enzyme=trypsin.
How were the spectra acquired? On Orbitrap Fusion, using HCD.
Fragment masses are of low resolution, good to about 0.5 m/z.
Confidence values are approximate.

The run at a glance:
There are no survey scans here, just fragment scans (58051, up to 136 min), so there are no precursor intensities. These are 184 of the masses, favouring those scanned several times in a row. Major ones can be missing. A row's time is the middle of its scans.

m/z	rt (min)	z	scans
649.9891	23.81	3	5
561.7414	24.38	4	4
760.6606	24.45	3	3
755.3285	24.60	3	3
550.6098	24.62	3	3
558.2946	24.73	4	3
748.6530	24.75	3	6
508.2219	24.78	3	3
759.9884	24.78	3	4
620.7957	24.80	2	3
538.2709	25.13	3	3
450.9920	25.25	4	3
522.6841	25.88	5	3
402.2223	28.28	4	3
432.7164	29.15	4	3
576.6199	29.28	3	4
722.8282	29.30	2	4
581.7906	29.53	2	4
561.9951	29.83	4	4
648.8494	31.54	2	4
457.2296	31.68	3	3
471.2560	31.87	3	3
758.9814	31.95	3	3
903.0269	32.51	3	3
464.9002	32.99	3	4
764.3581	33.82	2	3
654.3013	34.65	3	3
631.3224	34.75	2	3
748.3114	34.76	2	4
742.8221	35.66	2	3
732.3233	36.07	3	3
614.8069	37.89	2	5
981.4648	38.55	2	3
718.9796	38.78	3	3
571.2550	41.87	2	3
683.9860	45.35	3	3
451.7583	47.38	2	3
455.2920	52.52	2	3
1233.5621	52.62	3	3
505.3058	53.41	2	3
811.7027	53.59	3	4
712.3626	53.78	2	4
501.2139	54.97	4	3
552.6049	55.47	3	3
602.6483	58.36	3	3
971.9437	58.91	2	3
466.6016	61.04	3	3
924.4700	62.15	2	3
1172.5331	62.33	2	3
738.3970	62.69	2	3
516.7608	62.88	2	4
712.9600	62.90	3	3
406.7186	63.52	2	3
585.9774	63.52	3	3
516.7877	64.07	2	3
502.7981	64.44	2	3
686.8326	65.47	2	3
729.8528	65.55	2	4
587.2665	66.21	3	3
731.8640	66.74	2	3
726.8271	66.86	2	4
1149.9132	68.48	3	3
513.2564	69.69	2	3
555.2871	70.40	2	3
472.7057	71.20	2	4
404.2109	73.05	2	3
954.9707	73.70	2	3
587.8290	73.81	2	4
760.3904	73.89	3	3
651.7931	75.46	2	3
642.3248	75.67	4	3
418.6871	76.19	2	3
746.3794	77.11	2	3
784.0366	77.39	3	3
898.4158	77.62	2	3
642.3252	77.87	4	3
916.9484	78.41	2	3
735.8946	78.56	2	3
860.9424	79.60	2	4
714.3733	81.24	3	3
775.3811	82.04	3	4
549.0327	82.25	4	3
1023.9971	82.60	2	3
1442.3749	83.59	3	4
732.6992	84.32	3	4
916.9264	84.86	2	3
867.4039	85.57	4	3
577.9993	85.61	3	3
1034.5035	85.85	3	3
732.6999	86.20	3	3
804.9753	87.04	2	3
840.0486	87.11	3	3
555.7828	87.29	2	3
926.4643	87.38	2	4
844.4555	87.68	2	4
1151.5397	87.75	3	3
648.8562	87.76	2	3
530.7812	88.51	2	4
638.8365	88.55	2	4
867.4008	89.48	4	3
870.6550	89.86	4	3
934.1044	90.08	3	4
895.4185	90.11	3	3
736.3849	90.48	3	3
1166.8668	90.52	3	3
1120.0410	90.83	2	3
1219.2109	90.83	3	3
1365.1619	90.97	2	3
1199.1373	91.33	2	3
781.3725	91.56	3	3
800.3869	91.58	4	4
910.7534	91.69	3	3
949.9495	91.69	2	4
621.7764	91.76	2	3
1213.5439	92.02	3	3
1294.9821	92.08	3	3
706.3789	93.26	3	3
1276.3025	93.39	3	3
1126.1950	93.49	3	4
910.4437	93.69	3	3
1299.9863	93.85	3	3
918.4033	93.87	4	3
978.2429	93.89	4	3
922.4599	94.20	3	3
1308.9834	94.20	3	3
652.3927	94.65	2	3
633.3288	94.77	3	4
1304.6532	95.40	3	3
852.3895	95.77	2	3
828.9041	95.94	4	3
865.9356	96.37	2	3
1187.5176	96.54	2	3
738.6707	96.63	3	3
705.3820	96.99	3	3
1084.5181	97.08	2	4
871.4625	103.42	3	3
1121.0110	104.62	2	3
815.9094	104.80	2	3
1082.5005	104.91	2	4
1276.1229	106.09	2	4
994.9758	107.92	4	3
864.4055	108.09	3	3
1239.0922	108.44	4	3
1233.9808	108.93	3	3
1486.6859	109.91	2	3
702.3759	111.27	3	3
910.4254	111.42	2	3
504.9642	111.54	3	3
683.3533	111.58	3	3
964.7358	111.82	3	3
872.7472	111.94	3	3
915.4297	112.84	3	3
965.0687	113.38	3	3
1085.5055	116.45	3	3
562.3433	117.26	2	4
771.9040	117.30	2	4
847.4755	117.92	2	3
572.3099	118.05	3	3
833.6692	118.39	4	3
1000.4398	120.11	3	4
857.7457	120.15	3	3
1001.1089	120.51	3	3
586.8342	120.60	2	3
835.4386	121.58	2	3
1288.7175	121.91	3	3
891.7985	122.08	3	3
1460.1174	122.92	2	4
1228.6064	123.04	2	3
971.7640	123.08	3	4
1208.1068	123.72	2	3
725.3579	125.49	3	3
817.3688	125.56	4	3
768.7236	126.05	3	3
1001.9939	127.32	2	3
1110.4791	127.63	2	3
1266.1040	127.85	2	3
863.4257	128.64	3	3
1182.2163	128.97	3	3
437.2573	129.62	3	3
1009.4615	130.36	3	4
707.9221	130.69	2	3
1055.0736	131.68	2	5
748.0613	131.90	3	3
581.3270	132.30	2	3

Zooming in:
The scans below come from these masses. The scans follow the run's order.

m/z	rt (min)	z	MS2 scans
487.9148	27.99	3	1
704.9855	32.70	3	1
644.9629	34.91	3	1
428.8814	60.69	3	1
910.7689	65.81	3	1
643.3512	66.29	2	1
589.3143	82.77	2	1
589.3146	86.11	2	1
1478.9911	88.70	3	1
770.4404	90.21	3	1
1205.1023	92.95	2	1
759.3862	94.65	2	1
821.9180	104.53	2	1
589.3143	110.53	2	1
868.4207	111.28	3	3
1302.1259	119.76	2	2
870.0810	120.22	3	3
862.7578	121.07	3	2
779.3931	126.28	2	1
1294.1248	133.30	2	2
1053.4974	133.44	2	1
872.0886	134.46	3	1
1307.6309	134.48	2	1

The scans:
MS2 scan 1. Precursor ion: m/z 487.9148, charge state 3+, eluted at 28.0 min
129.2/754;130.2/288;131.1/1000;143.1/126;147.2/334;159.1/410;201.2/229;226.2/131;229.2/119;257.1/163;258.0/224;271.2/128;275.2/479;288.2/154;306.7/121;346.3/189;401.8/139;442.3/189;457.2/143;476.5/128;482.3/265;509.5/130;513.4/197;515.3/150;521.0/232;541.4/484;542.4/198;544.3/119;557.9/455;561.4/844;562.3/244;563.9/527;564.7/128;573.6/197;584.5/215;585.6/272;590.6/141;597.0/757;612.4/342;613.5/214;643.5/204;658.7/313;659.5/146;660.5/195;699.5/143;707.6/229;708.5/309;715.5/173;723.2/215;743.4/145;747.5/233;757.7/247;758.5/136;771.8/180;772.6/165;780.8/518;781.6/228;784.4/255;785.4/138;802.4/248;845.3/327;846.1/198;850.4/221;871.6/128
Top candidate: MRPGVACSVSQAQK [90%]
Assignments:
561.4 → y5
129.2 → y1-H2O
541.4 → b5
275.2 → y2
612.4 → b6
147.2 → y1
658.7 → b13^2
482.3 → parent-H2O^3
784.4 → b8-H2O
802.4 → b8
562.3 → y5 isotope
747.5 → y7
850.4 → y8
542.4 → b5 isotope
513.4 → a5
660.5 → y6
442.3 → b4
346.3 → y3
715.5 → b7
288.2 → b2
401.8 → b8^2
785.4 → b8-H2O isotope
271.2 → b2-NH3 or b5^2
306.7 → b6^2
544.3 → y5-NH3

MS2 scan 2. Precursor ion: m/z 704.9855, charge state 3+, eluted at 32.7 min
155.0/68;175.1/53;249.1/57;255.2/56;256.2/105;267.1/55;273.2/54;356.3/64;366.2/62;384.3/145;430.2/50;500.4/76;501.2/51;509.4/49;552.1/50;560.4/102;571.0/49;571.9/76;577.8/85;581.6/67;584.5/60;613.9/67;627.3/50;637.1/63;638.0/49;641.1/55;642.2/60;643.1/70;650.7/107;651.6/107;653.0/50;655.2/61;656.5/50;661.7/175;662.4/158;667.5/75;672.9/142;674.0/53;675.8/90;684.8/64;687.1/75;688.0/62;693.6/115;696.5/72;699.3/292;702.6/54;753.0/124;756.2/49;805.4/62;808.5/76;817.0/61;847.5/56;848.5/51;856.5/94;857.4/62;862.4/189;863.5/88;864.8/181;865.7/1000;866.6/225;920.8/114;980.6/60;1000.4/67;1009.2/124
Top candidate: PGTQPQTCPTCHGSGQVQMR [90%]
Assignments:
865.7 → y16^2
699.3 → parent-H2O^3
862.4 → y8
384.3 → b4
672.9 → y19^3
753.0 → y14^2
650.7 → y12^2
256.2 → b3
856.5 → y16-H2O^2
863.5 → y8 isotope
155.0 → b2
805.4 → y7
366.2 → b4-H2O
817.0 → y15^2
702.6 → y13^2
175.1 → y1
552.1 → y10^2

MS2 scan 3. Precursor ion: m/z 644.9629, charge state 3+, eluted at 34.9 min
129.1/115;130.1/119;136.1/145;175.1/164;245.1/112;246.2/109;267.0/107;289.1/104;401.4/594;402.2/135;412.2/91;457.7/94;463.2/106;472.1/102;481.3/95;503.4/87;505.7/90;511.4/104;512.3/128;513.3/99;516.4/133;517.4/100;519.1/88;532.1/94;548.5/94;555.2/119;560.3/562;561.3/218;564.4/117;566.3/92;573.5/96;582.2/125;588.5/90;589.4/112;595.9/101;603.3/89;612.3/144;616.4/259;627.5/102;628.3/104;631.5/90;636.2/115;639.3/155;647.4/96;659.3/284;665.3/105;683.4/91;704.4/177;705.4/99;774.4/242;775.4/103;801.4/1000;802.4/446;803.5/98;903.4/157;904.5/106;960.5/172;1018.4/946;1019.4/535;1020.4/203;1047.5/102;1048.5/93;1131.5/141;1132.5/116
Top candidate: RTEEEEEDLPDAQTAAK as its M+1 isotope [85%]
Assignments:
801.4 → y8
1018.4 → b8
401.4 → y8^2
1019.4 → b8 isotope
802.4 → y8 isotope
774.4 → b6
704.4 → y7
903.4 → b7
1131.5 → b9
516.4 → b4
1132.5 → b9 isotope
129.1 → a1 or y1-H2O
589.4 → y6
904.5 → b7 isotope
289.1 → y3
628.3 → b5-NH3
775.4 → b6 isotope
705.4 → y7 isotope
457.7 → y9^2
566.3 → b9^2

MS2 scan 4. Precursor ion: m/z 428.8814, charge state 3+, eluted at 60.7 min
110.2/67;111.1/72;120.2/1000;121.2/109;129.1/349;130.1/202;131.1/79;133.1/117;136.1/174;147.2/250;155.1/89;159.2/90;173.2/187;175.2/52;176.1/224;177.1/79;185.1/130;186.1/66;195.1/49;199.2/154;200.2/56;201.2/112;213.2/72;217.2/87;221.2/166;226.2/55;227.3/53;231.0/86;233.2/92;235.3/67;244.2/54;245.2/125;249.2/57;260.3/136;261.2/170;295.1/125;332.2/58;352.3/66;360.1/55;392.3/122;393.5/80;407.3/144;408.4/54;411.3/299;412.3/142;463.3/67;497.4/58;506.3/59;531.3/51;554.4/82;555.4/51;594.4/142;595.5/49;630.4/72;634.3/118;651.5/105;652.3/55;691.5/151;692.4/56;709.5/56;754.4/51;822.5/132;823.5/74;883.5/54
Top candidate: TGDKECPFFIK [90%]
Assignments:
120.2 → Imm-F
129.1 → y1-H2O
147.2 → y1
407.3 → y3
260.3 → y2
634.3 → b6
651.5 → y5
159.2 → b2
554.4 → y4
506.3 → y8^2
652.3 → y5 isotope
408.4 → y3 isotope
883.5 → y7
531.3 → b5
754.4 → y6

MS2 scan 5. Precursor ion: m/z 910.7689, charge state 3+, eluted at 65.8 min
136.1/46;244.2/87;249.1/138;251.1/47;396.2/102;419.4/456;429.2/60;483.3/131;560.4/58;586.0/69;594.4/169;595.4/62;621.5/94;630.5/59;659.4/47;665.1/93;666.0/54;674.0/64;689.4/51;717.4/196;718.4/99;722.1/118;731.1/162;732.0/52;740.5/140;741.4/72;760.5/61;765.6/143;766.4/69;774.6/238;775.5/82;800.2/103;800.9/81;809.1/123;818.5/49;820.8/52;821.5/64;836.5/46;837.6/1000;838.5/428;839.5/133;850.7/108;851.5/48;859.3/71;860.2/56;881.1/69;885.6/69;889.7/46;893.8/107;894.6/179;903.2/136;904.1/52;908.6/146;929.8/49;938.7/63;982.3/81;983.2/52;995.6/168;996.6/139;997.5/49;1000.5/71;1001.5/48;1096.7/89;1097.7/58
Top candidate: [Gln->pyro-Glu]-QHFSPHPWTSASNSSTSAPPTLGQPK [99%]
Assignments:
837.6 → y8
419.4 → y8^2
838.5 → y8 isotope
774.6 → b14^2
717.4 → b6
995.6 → y10
731.1 → b13^2
908.6 → y9
765.6 → b14-H2O^2
740.5 → y7
249.1 → b2
483.3 → b4
809.1 → b15-H2O^2
722.1 → b13-H2O^2
396.2 → b3
718.4 → b6 isotope
1096.7 → y11
244.2 → y2
741.4 → y7 isotope
1000.5 → b8
674.0 → b12^2
429.2 → y4
630.5 → b11^2
1097.7 → y11 isotope
689.4 → a6
1001.5 → b8 isotope

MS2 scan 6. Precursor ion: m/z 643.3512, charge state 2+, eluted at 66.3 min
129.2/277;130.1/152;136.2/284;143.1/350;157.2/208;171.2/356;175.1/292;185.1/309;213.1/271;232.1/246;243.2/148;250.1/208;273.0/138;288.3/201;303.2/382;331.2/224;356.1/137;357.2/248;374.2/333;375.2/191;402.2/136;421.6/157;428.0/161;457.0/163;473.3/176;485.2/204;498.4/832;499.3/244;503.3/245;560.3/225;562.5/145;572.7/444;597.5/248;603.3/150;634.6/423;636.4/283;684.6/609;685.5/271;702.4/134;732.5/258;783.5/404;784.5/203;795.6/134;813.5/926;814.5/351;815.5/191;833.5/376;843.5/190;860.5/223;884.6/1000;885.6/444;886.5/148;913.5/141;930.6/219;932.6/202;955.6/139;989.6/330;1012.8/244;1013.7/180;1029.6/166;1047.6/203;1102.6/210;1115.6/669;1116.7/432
Top candidate: VACGAAESVPLIR [90%]
Assignments:
884.6 → y8
813.5 → y7
498.4 → y4
1115.6 → y11
684.6 → y6
885.6 → y8 isotope
1116.7 → y11 isotope
634.6 → parent-H2O^2
303.2 → a4
171.2 → b2
814.5 → y7 isotope
143.1 → a2
374.2 → a5
175.1 → y1
685.5 → y6 isotope
597.5 → y5
499.3 → y4 isotope
331.2 → b4
157.2 → y1-H2O
288.3 → y2
473.3 → b6
955.6 → y9
402.2 → b5

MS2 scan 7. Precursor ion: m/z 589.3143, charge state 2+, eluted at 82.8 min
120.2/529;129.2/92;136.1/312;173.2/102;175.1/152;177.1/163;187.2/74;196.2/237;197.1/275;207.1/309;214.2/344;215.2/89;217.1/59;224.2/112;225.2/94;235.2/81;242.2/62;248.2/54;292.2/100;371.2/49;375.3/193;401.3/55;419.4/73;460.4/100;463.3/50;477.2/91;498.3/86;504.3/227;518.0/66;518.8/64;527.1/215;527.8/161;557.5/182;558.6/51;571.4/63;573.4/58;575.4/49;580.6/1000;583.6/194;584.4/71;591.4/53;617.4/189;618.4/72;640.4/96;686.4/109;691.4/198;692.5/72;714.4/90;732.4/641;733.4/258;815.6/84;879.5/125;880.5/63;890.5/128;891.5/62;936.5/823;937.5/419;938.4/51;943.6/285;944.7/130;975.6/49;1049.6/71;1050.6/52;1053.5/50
Top candidate: QLGFS[Formyl]LESIR [90%]
Assignments:
580.6 → parent-H2O^2
936.5 → y8
732.4 → y6
120.2 → Imm-F
937.5 → y8 isotope
214.2 → a2
733.4 → y6 isotope
504.3 → y4
375.3 → y3
617.4 → y5
175.1 → y1
890.5 → b8
879.5 → y7
224.2 → b2-H2O
714.4 → y6-H2O
618.4 → y5 isotope
1049.6 → y9
880.5 → y7 isotope
242.2 → b2
891.5 → b8 isotope
1050.6 → y9 isotope
975.6 → a9

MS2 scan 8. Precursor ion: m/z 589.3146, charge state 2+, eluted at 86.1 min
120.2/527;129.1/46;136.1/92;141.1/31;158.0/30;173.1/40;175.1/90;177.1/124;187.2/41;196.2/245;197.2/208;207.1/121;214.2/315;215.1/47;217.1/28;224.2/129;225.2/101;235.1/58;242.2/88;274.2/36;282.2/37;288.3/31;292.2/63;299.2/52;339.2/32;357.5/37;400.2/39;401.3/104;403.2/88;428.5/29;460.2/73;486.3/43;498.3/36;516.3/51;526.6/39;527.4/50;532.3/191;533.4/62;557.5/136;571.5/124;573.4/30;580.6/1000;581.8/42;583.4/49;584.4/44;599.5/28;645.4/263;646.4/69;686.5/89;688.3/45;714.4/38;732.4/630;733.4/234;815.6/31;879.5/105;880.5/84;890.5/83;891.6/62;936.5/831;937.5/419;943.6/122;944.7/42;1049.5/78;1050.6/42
Same precursor as scan 7, but 3 min later. A modification may sit on another residue here, which would move the fragments between the two sites. The peaks in common include scan 7's b2, b8, y1, y6, y7, y8 and y9.
Top candidate: QLGFSLES[Formyl]IR [90%]
Assignments:
580.6 → parent-H2O^2
936.5 → y8
732.4 → y6
120.2 → Imm-F
937.5 → y8 isotope
214.2 → a2
645.4 → y5
733.4 → y6 isotope
532.3 → y4
224.2 → b2-H2O
879.5 → y7
175.1 → y1
403.2 → y3
242.2 → b2
890.5 → b8
1049.5 → y9
646.4 → b6
299.2 → b3
516.3 → b5-NH3
1050.6 → y9 isotope
714.4 → y6-H2O
282.2 → b3-NH3
288.3 → y2
158.0 → y1-NH3

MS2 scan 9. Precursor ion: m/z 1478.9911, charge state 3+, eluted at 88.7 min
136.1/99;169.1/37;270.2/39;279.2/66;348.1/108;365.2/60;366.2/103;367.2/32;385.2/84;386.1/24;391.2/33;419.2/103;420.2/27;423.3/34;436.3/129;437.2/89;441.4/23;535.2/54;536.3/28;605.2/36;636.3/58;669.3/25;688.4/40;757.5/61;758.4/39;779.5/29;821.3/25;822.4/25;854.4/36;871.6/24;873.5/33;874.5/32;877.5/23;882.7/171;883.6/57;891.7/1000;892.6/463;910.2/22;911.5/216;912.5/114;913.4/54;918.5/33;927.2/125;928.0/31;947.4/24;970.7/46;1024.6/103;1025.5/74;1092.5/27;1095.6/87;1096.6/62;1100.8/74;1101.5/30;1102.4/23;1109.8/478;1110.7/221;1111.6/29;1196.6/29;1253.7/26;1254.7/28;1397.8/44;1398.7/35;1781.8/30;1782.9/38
Top candidate: none found

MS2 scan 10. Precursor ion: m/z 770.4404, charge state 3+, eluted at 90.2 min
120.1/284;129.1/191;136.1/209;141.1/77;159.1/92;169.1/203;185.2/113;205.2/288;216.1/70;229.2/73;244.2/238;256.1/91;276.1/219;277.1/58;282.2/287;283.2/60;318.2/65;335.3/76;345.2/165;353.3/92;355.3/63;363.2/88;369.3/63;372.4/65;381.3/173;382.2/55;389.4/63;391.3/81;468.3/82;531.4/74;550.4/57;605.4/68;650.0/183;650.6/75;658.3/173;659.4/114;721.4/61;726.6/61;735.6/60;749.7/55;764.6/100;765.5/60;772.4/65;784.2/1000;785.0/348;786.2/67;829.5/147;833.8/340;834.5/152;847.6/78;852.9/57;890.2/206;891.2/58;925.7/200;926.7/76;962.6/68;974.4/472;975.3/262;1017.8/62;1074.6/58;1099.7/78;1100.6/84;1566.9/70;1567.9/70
Top candidate: FGASPAIVPSAVIHQLSVYKPK [99%]
Assignments:
784.2 → y14^2
974.4 → y18^2
833.8 → y15^2
205.2 → b2
120.1 → Imm-F
244.2 → y2
276.1 → b3
136.1 → Imm-Y
890.2 → y16^2
925.7 → y17^2
129.1 → y1-H2O
650.0 → y18^3
345.2 → b4-H2O
829.5 → b17-H2O^2
764.6 → parent-H2O^3
363.2 → b4
1099.7 → y9
335.3 → a4
531.4 → b6
1566.9 → y14
1567.9 → y14 isotope
962.6 → y8
372.4 → y3
355.3 → y3-NH3
1017.8 → y19^2
721.4 → y6
735.6 → y13^2

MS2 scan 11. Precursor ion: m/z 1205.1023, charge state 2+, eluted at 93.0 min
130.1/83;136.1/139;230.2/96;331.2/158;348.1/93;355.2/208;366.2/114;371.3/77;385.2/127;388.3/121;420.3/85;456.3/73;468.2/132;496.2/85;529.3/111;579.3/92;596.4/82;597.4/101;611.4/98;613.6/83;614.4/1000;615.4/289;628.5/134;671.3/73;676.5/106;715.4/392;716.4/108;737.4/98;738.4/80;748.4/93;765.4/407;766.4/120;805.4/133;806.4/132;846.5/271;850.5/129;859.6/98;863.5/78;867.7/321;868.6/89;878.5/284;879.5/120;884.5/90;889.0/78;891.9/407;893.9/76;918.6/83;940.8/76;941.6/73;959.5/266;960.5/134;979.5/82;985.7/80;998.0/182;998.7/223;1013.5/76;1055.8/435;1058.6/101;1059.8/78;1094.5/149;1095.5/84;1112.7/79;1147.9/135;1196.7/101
Top candidate: DALN[Deamidated]NVHITDEQVLMTPEQLK [75%] / DALNN[Deamidated]VHITDEQVLMTPEQLK [25%]
These differ only in where the modification sits.
Assignments under the best match:
614.4 → y5
1055.8 → y18^2
765.4 → b7
891.9 → y15^2
715.4 → y6
615.4 → y5 isotope
878.5 → b8
846.5 → y7
959.5 → y8
998.0 → y17^2
1094.5 → b10
960.5 → y8 isotope
850.5 → a8
388.3 → y3
879.5 → b8 isotope
529.3 → b5
716.4 → y6 isotope
676.5 → b12^2
1058.6 → y9
597.4 → y5-NH3
737.4 → a7
611.4 → b6-NH3
748.4 → b7-NH3
1095.5 → b10 isotope
130.1 → y1-NH3
979.5 → b9
1059.8 → y9 isotope
371.3 → y3-NH3

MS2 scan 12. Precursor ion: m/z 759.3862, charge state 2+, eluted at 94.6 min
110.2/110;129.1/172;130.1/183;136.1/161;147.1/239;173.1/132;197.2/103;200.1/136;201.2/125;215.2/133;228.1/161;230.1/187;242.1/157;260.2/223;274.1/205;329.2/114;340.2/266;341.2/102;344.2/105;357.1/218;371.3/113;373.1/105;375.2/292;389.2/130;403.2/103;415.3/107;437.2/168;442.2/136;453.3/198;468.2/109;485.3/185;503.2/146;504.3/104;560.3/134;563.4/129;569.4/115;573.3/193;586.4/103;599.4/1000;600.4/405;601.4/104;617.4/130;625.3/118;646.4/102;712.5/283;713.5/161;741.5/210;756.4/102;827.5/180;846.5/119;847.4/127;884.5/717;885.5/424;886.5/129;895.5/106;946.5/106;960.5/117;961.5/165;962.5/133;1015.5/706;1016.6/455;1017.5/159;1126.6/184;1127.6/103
Top candidate: GCLTQMGDIPLEIK [90%]
Assignments:
599.4 → y5
884.5 → y8
1015.5 → y9
1016.6 → y9 isotope
885.5 → y8 isotope
600.4 → y5 isotope
375.2 → b4
712.5 → y6
147.1 → y1
260.2 → y2
357.1 → b4-H2O
274.1 → b3
485.3 → y4-NH3 or b5-H2O
1126.6 → y10-NH3
130.1 → y1-NH3
827.5 → y7
129.1 → y1-H2O
713.5 → y6 isotope
242.1 → y2-H2O
503.2 → b5
389.2 → y3
371.3 → y3-H2O
1127.6 → y10-NH3 isotope

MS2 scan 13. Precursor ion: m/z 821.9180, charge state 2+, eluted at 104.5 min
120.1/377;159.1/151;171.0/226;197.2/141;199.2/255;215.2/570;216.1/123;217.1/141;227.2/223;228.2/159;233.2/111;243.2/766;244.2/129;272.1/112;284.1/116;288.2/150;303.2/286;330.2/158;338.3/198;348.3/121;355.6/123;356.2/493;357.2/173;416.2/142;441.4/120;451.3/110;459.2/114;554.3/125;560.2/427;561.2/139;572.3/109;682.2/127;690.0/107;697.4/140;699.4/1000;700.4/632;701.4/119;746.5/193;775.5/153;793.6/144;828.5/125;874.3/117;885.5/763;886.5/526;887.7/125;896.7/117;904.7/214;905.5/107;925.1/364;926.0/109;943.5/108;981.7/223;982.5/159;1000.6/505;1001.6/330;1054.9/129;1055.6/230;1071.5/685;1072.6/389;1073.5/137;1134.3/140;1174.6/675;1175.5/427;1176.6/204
Top candidate: EILLCADGEPWLAGR [90%]
Assignments:
699.4 → y6
243.2 → b2
885.5 → y8
1071.5 → y10
1174.6 → y11
215.2 → a2
886.5 → y8 isotope
1000.6 → y9
356.2 → b3
1175.5 → y11 isotope
1072.6 → y10 isotope
1001.6 → y9 isotope
303.2 → y3
338.3 → b3-H2O
357.2 → b3 isotope
159.1 → Imm-W
416.2 → y4
828.5 → y7
554.3 → b5-H2O
451.3 → b4-H2O
572.3 → b5

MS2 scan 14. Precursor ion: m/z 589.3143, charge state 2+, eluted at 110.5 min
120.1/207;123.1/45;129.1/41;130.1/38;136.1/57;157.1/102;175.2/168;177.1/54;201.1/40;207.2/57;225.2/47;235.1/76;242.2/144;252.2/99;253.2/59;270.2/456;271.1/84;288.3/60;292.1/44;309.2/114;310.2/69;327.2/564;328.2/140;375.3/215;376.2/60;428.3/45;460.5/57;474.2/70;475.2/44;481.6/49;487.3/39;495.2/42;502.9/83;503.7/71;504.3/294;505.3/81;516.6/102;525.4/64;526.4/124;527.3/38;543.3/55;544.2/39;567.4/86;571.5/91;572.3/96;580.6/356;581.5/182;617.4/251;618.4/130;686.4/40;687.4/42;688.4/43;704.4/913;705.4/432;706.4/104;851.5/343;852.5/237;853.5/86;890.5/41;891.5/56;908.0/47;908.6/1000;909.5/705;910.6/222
The same precursor as scan 7, but 28 min later. A modification may sit on another residue here, which would move the fragments between the two sites. Recurring here: that scan's y1, y3, y4 and y5.
Top candidate: [Formyl]-QLGFSLESIR [85%]
Assignments:
908.6 → y8
704.4 → y6
909.5 → y8 isotope
327.2 → b3
270.2 → b2
705.4 → y6 isotope
580.6 → parent-H2O^2
851.5 → y7
504.3 → y4
617.4 → y5
852.5 → y7 isotope
375.3 → y3
120.1 → Imm-F
175.2 → y1
242.2 → a2
618.4 → y5 isotope
309.2 → b3-H2O
157.1 → b1
252.2 → b2-H2O
505.3 → y4 isotope
474.2 → b4
288.3 → y2
376.2 → y3 isotope
891.5 → y8-NH3
543.3 → b5-H2O
687.4 → y6-NH3
129.1 → a1
686.4 → y6-H2O
487.3 → y4-NH3

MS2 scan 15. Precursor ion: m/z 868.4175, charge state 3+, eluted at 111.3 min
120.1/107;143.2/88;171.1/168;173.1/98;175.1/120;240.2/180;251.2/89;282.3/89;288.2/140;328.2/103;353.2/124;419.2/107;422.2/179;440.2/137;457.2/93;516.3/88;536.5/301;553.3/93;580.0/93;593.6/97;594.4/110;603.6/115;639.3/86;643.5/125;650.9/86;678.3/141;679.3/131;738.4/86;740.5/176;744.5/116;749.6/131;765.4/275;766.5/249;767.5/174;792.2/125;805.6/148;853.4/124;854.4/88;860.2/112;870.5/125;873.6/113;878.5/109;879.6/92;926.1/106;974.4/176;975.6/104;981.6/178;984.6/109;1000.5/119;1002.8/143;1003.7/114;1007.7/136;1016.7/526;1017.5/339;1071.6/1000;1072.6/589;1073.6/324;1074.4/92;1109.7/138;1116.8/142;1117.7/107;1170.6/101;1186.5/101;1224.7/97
Top candidate: LHN[Deamidated]M[Oxidation]EDLFGEVMVPTEEVVEIR [90%]
Assignments:
1071.6 → y9
1072.6 → y9 isotope
536.5 → y9^2
765.4 → y13^2
981.6 → y17^2
974.4 → y8
288.2 → y2
870.5 → b7
853.4 → b7-NH3
175.1 → y1
1000.5 → b8-NH3
744.5 → y6
873.6 → y7
120.1 → Imm-F
975.6 → y8 isotope
1186.5 → b10-NH3
1170.6 → y10
251.2 → b2
516.3 → y4
854.4 → b7-NH3 isotope

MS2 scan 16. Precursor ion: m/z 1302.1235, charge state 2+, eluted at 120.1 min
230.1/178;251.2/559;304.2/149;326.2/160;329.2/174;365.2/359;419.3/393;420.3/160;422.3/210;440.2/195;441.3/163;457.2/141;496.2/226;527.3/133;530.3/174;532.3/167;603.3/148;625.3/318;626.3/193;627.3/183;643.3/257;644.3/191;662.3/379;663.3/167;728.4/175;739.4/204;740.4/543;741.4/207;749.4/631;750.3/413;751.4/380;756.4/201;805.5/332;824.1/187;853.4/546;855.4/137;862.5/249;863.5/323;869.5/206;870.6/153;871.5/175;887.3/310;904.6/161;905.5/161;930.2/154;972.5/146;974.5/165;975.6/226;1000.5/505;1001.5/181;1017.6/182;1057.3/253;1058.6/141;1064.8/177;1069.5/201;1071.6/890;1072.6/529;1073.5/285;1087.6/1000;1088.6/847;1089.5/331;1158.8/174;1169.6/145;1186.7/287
Top candidate: LHNMEDLFGEVM[Oxidation]VPTEEVVEIR as its M+1 isotope [25%] / LHNMEDLFGEVM[Oxidation]VPTEEVVEIR[Deamidated] [10%]
A deamidated peptide is hard to tell from a heavier isotope of the unmodified one.
Assignments under the best match:
1071.6 → y9
251.2 → b2
853.4 → b7
740.4 → b6
1072.6 → y9 isotope
1000.5 → b8
365.2 → b3
625.3 → b5
1186.7 → b10
496.2 → b4
741.4 → b6 isotope
1001.5 → b8 isotope
974.5 → y8
972.5 → a8
1169.6 → b10-NH3

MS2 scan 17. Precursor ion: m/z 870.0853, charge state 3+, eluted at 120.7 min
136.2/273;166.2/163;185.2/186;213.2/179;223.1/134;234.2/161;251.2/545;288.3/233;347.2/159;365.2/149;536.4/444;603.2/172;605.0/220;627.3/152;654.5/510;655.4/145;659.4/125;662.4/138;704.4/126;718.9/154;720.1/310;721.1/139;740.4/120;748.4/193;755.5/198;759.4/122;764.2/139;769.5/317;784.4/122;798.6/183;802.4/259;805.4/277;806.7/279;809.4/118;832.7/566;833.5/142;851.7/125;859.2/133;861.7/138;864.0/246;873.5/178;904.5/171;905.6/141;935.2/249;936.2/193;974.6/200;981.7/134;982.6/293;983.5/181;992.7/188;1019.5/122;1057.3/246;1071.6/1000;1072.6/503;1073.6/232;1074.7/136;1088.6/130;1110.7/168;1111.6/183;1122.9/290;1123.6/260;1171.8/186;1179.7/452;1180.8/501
Against scan 15, this peptide measures about 5.00 Da heavier. Recurring here: scan 15's b2, y2, y7, y8, y9 and y9^2.
Top candidate: LHNMEDLFGEVMVPTEEVVEIR with a sodium ion in place of a proton (+21.982 Da) (unlocalised) [90%]
Assignments:
1071.6 → y9
832.7 → y21^3
251.2 → b2
654.5 → b11^2
1072.6 → y9 isotope
1179.7 → y20^2
536.4 → y9^2
769.5 → b13^2
720.1 → b12^2
982.6 → b8-H2O
1122.9 → y19^2
935.2 → y16^2
1057.3 → y18^2
288.3 → y2
605.0 → b10^2
974.6 → y8
992.7 → y17^2
873.5 → y7
347.2 → b3-H2O
365.2 → b3
223.1 → a2
740.4 → b6

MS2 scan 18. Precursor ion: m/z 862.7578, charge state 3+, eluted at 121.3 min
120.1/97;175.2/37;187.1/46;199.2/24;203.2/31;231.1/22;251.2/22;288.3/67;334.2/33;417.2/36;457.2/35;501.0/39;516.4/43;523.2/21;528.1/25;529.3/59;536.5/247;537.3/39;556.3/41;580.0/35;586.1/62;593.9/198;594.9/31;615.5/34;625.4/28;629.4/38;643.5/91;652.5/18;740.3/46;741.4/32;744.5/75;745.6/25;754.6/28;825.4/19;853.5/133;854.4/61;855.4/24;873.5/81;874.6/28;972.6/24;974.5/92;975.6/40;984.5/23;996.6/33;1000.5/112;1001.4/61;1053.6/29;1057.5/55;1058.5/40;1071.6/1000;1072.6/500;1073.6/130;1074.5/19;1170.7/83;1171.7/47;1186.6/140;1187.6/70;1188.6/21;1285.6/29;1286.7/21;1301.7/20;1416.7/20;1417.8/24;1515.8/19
Relative to scan 17, this peptide measures about 21.98 Da lighter. Recurring here: scan 17's b2, b6, y2, y7, y8, y9 and y9^2. Moved by the same mass, divided by the ion's charge: scan 17's b10^2 to 593.9, b11^2 to 643.5.
Top candidate: LHNMEDLFGEVMVPTEEVVEIR [99%]
Assignments:
1071.6 → y9
1072.6 → y9 isotope
536.5 → y9^2
593.9 → b10^2
1186.6 → b10
853.5 → b7
1000.5 → b8
120.1 → Imm-F
974.5 → y8
643.5 → b11^2
1170.7 → y10
873.5 → y7
744.5 → y6
1187.6 → b10 isotope
288.3 → y2
854.4 → b7 isotope
1001.4 → b8 isotope
529.3 → b9^2
1057.5 → b9
1171.7 → y10 isotope
740.3 → b6
516.4 → y4
975.6 → y8 isotope
1058.5 → b9 isotope
501.0 → b8^2
175.2 → y1
417.2 → y3
615.5 → y5
1053.6 → y9-H2O
1285.6 → b11
874.6 → y7 isotope
625.4 → b5
745.6 → y6 isotope
251.2 → b2
1286.7 → b11 isotope
1301.7 → y11
1416.7 → b12
1515.8 → b13

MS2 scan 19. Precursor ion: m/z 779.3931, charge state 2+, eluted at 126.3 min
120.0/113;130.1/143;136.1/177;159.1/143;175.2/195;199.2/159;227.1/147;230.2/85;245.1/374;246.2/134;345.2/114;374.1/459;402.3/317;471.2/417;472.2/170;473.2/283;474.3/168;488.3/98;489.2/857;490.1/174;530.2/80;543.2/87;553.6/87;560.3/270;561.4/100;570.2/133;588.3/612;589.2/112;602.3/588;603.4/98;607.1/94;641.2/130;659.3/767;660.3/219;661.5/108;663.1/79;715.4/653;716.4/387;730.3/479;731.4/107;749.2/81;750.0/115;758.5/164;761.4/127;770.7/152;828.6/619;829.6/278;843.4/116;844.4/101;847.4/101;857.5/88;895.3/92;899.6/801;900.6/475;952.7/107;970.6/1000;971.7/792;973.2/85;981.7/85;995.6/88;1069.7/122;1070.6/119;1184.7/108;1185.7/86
Top candidate: [Formyl]-SEEDVAALLEAGVAR [65%] / S[Formyl]EEDVAALLEAGVAR [20%]
These differ only in where the modification sits.
Assignments under the best match:
970.6 → y10
489.2 → b4
899.6 → y9
971.7 → y10 isotope
659.3 → b6
715.4 → y7
828.6 → y8
588.3 → b5
602.3 → y6
730.3 → b7
900.6 → y9 isotope
374.1 → b3
471.2 → b4-H2O
716.4 → y7 isotope
245.1 → b2
402.3 → y4
473.2 → y5
829.6 → y8 isotope
560.3 → a5
660.3 → b6 isotope
175.2 → y1
490.1 → b4 isotope
472.2 → b4-H2O isotope
770.7 → parent-H2O^2
227.1 → b2-H2O
246.2 → y2
570.2 → b5-H2O
641.2 → b6-H2O
1069.7 → y11
843.4 → b8
345.2 → y3
589.2 → b5 isotope
1184.7 → y12
731.4 → b7 isotope
603.4 → y6 isotope
1185.7 → y12 isotope

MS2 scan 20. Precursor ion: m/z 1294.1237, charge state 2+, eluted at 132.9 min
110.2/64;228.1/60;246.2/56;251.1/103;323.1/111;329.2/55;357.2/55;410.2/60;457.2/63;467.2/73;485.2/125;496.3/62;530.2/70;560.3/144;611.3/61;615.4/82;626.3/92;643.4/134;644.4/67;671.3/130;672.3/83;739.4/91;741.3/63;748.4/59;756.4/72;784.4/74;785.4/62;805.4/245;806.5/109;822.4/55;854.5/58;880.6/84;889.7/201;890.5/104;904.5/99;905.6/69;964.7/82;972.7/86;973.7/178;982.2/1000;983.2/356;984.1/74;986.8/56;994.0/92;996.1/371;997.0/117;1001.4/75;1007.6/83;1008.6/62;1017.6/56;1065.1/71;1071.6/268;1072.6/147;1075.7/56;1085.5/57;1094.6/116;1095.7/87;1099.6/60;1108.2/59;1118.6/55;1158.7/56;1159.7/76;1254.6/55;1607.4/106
Top candidate: LHN[Deamidated]MEDLFGEVMVPTEEVVEIR [35%]
Assignments:
1071.6 → y9
1072.6 → y9 isotope
251.1 → b2
626.3 → b5
972.7 → y17-H2O^2
615.4 → y5
1159.7 → a10
1001.4 → b8
756.4 → y13-H2O^2
110.2 → Imm-H
741.3 → b6
854.5 → b7

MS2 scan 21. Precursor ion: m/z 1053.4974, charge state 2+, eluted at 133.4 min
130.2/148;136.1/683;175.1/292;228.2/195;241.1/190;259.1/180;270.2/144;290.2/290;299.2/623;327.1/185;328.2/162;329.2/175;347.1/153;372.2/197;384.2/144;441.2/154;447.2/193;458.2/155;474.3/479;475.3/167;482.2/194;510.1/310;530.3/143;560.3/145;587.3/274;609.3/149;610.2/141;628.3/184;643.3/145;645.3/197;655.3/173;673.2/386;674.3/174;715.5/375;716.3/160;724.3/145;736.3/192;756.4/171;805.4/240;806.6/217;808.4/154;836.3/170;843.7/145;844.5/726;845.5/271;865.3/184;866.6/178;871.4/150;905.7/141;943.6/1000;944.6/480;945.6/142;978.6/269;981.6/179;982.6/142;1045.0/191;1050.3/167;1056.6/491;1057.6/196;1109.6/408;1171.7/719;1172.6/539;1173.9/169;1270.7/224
Top candidate: YYGGCEYVDIVEQLAIDR [90%]
Assignments:
943.6 → y8
844.5 → y7
1171.7 → y10
299.2 → a2
1172.6 → y10 isotope
1056.6 → y9
944.6 → y8 isotope
474.3 → y4
673.2 → b6
715.5 → y6
175.1 → y1
290.2 → y2
587.3 → y5
845.5 → y7 isotope
1270.7 → y11
645.3 → a6
1057.6 → y9 isotope
327.1 → b2
674.3 → b6 isotope
655.3 → b6-H2O
836.3 → b7
475.3 → y4 isotope
1050.3 → b9
716.3 → y6 isotope
441.2 → b4
384.2 → b3

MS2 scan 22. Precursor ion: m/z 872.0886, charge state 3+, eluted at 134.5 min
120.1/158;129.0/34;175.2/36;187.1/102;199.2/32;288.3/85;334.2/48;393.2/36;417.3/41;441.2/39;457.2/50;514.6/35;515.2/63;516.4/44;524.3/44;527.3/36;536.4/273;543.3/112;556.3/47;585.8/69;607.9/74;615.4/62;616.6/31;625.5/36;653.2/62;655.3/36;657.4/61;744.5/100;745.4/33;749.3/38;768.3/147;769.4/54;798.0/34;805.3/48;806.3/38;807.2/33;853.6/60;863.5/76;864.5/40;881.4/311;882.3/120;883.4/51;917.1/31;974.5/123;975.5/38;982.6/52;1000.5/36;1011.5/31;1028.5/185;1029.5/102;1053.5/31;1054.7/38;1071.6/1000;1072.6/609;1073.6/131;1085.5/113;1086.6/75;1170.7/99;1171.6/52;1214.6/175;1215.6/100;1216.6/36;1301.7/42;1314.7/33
Relative to scan 18, the neutral mass is about 27.99 Da heavier. Shared peaks include scan 18's y3, y5, y6, y8, y9, y9^2, y10 and y11. Shifted by that mass: that scan's b5 to 653.2, b6 to 768.3, b7 to 881.4, b8 to 1028.5, b9 to 1085.5.
Top candidate: [Formyl]-LHNMEDLFGEVMVPTEEVVEIR [85%]
Assignments:
1071.6 → y9
1072.6 → y9 isotope
881.4 → b7
536.4 → y9^2
1028.5 → b8
1214.6 → b10
120.1 → Imm-F
768.3 → b6
974.5 → y8
882.3 → b7 isotope
1085.5 → b9
543.3 → b9^2
1029.5 → b8 isotope
744.5 → y6
1215.6 → b10 isotope
1170.7 → y10
288.3 → y2
1086.6 → b9 isotope
607.9 → b10^2
585.8 → y10^2
615.4 → y5
653.2 → b5
657.4 → b11^2
769.4 → b6 isotope
1171.6 → y10 isotope
524.3 → b4
1301.7 → y11
417.3 → y3
441.2 → b7^2
975.5 → y8 isotope
1054.7 → y9-NH3
393.2 → b3
175.2 → y1
745.4 → y6 isotope
1053.5 → y9-H2O
1011.5 → b8-NH3

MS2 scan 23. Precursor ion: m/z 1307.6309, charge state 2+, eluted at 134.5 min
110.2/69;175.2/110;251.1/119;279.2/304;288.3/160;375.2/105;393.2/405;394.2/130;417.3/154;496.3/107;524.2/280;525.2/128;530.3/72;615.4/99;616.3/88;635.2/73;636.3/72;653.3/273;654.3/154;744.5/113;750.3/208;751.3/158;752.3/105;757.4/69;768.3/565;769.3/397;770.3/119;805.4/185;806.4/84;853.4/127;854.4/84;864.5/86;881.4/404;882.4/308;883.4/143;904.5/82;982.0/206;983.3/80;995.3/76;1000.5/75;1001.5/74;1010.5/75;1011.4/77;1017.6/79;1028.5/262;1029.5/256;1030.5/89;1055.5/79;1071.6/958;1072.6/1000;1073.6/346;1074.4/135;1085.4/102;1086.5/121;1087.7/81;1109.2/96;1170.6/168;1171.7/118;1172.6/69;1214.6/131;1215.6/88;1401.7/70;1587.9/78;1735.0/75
The same neutral mass as scan 22, in a different charge state and at about the same time. The peaks in common include scan 22's b10, y1, y2, y3, y5, y6, y9 and y10.
Top candidate: [Formyl]-LHNMEDLFGEVMVPTEEVVEIR [90%]
Assignments:
1071.6 → y9
768.3 → b6
393.2 → b3
881.4 → b7
279.2 → b2
524.2 → b4
653.3 → b5
1028.5 → b8
750.3 → b6-H2O
1170.6 → y10
288.3 → y2
417.3 → y3
654.3 → b5 isotope
1214.6 → b10
394.2 → b3 isotope
525.2 → b4 isotope
853.4 → a7
251.1 → a2
1171.7 → y10 isotope
744.5 → y6
175.2 → y1
496.3 → a4
375.2 → b3-H2O
1085.4 → b9
615.4 → y5
1215.6 → b10 isotope
864.5 → b7-NH3
1011.4 → b8-NH3
1000.5 → a8
1010.5 → b8-H2O
635.2 → b5-H2O
110.2 → Imm-H

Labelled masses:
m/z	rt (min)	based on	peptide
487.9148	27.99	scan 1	MRPGVACSVSQAQK
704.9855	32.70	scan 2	PGTQPQTCPTCHGSGQVQMR
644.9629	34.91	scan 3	RTEEEEEDLPDAQTAAK as its M+1 isotope
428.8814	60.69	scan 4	TGDKECPFFIK
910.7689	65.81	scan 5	[Gln->pyro-Glu]-QHFSPHPWTSASNSSTSAPPTLGQPK
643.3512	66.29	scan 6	VACGAAESVPLIR
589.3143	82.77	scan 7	QLGFS[Formyl]LESIR
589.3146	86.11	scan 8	QLGFSLES[Formyl]IR
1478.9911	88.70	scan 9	unknown
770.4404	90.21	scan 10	FGASPAIVPSAVIHQLSVYKPK
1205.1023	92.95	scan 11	DALN[Deamidated]NVHITDEQVLMTPEQLK (site uncertain)
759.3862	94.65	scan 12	GCLTQMGDIPLEIK
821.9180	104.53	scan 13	EILLCADGEPWLAGR
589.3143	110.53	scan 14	[Formyl]-QLGFSLESIR
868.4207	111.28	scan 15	LHN[Deamidated]M[Oxidation]EDLFGEVMVPTEEVVEIR
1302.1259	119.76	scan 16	LHNMEDLFGEVM[Oxidation]VPTEEVVEIR as its M+1 isotope (only a guess)
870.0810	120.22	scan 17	LHNMEDLFGEVMVPTEEVVEIR, carrying a sodium ion in place of a proton (+21.982 Da) at an undetermined site
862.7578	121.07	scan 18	LHNMEDLFGEVMVPTEEVVEIR
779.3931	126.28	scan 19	[Formyl]-SEEDVAALLEAGVAR (site uncertain)
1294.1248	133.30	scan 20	LHN[Deamidated]MEDLFGEVMVPTEEVVEIR (only a guess)
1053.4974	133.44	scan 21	YYGGCEYVDIVEQLAIDR
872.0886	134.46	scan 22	[Formyl]-LHNMEDLFGEVMVPTEEVVEIR
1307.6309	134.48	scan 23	[Formyl]-LHNMEDLFGEVMVPTEEVVEIR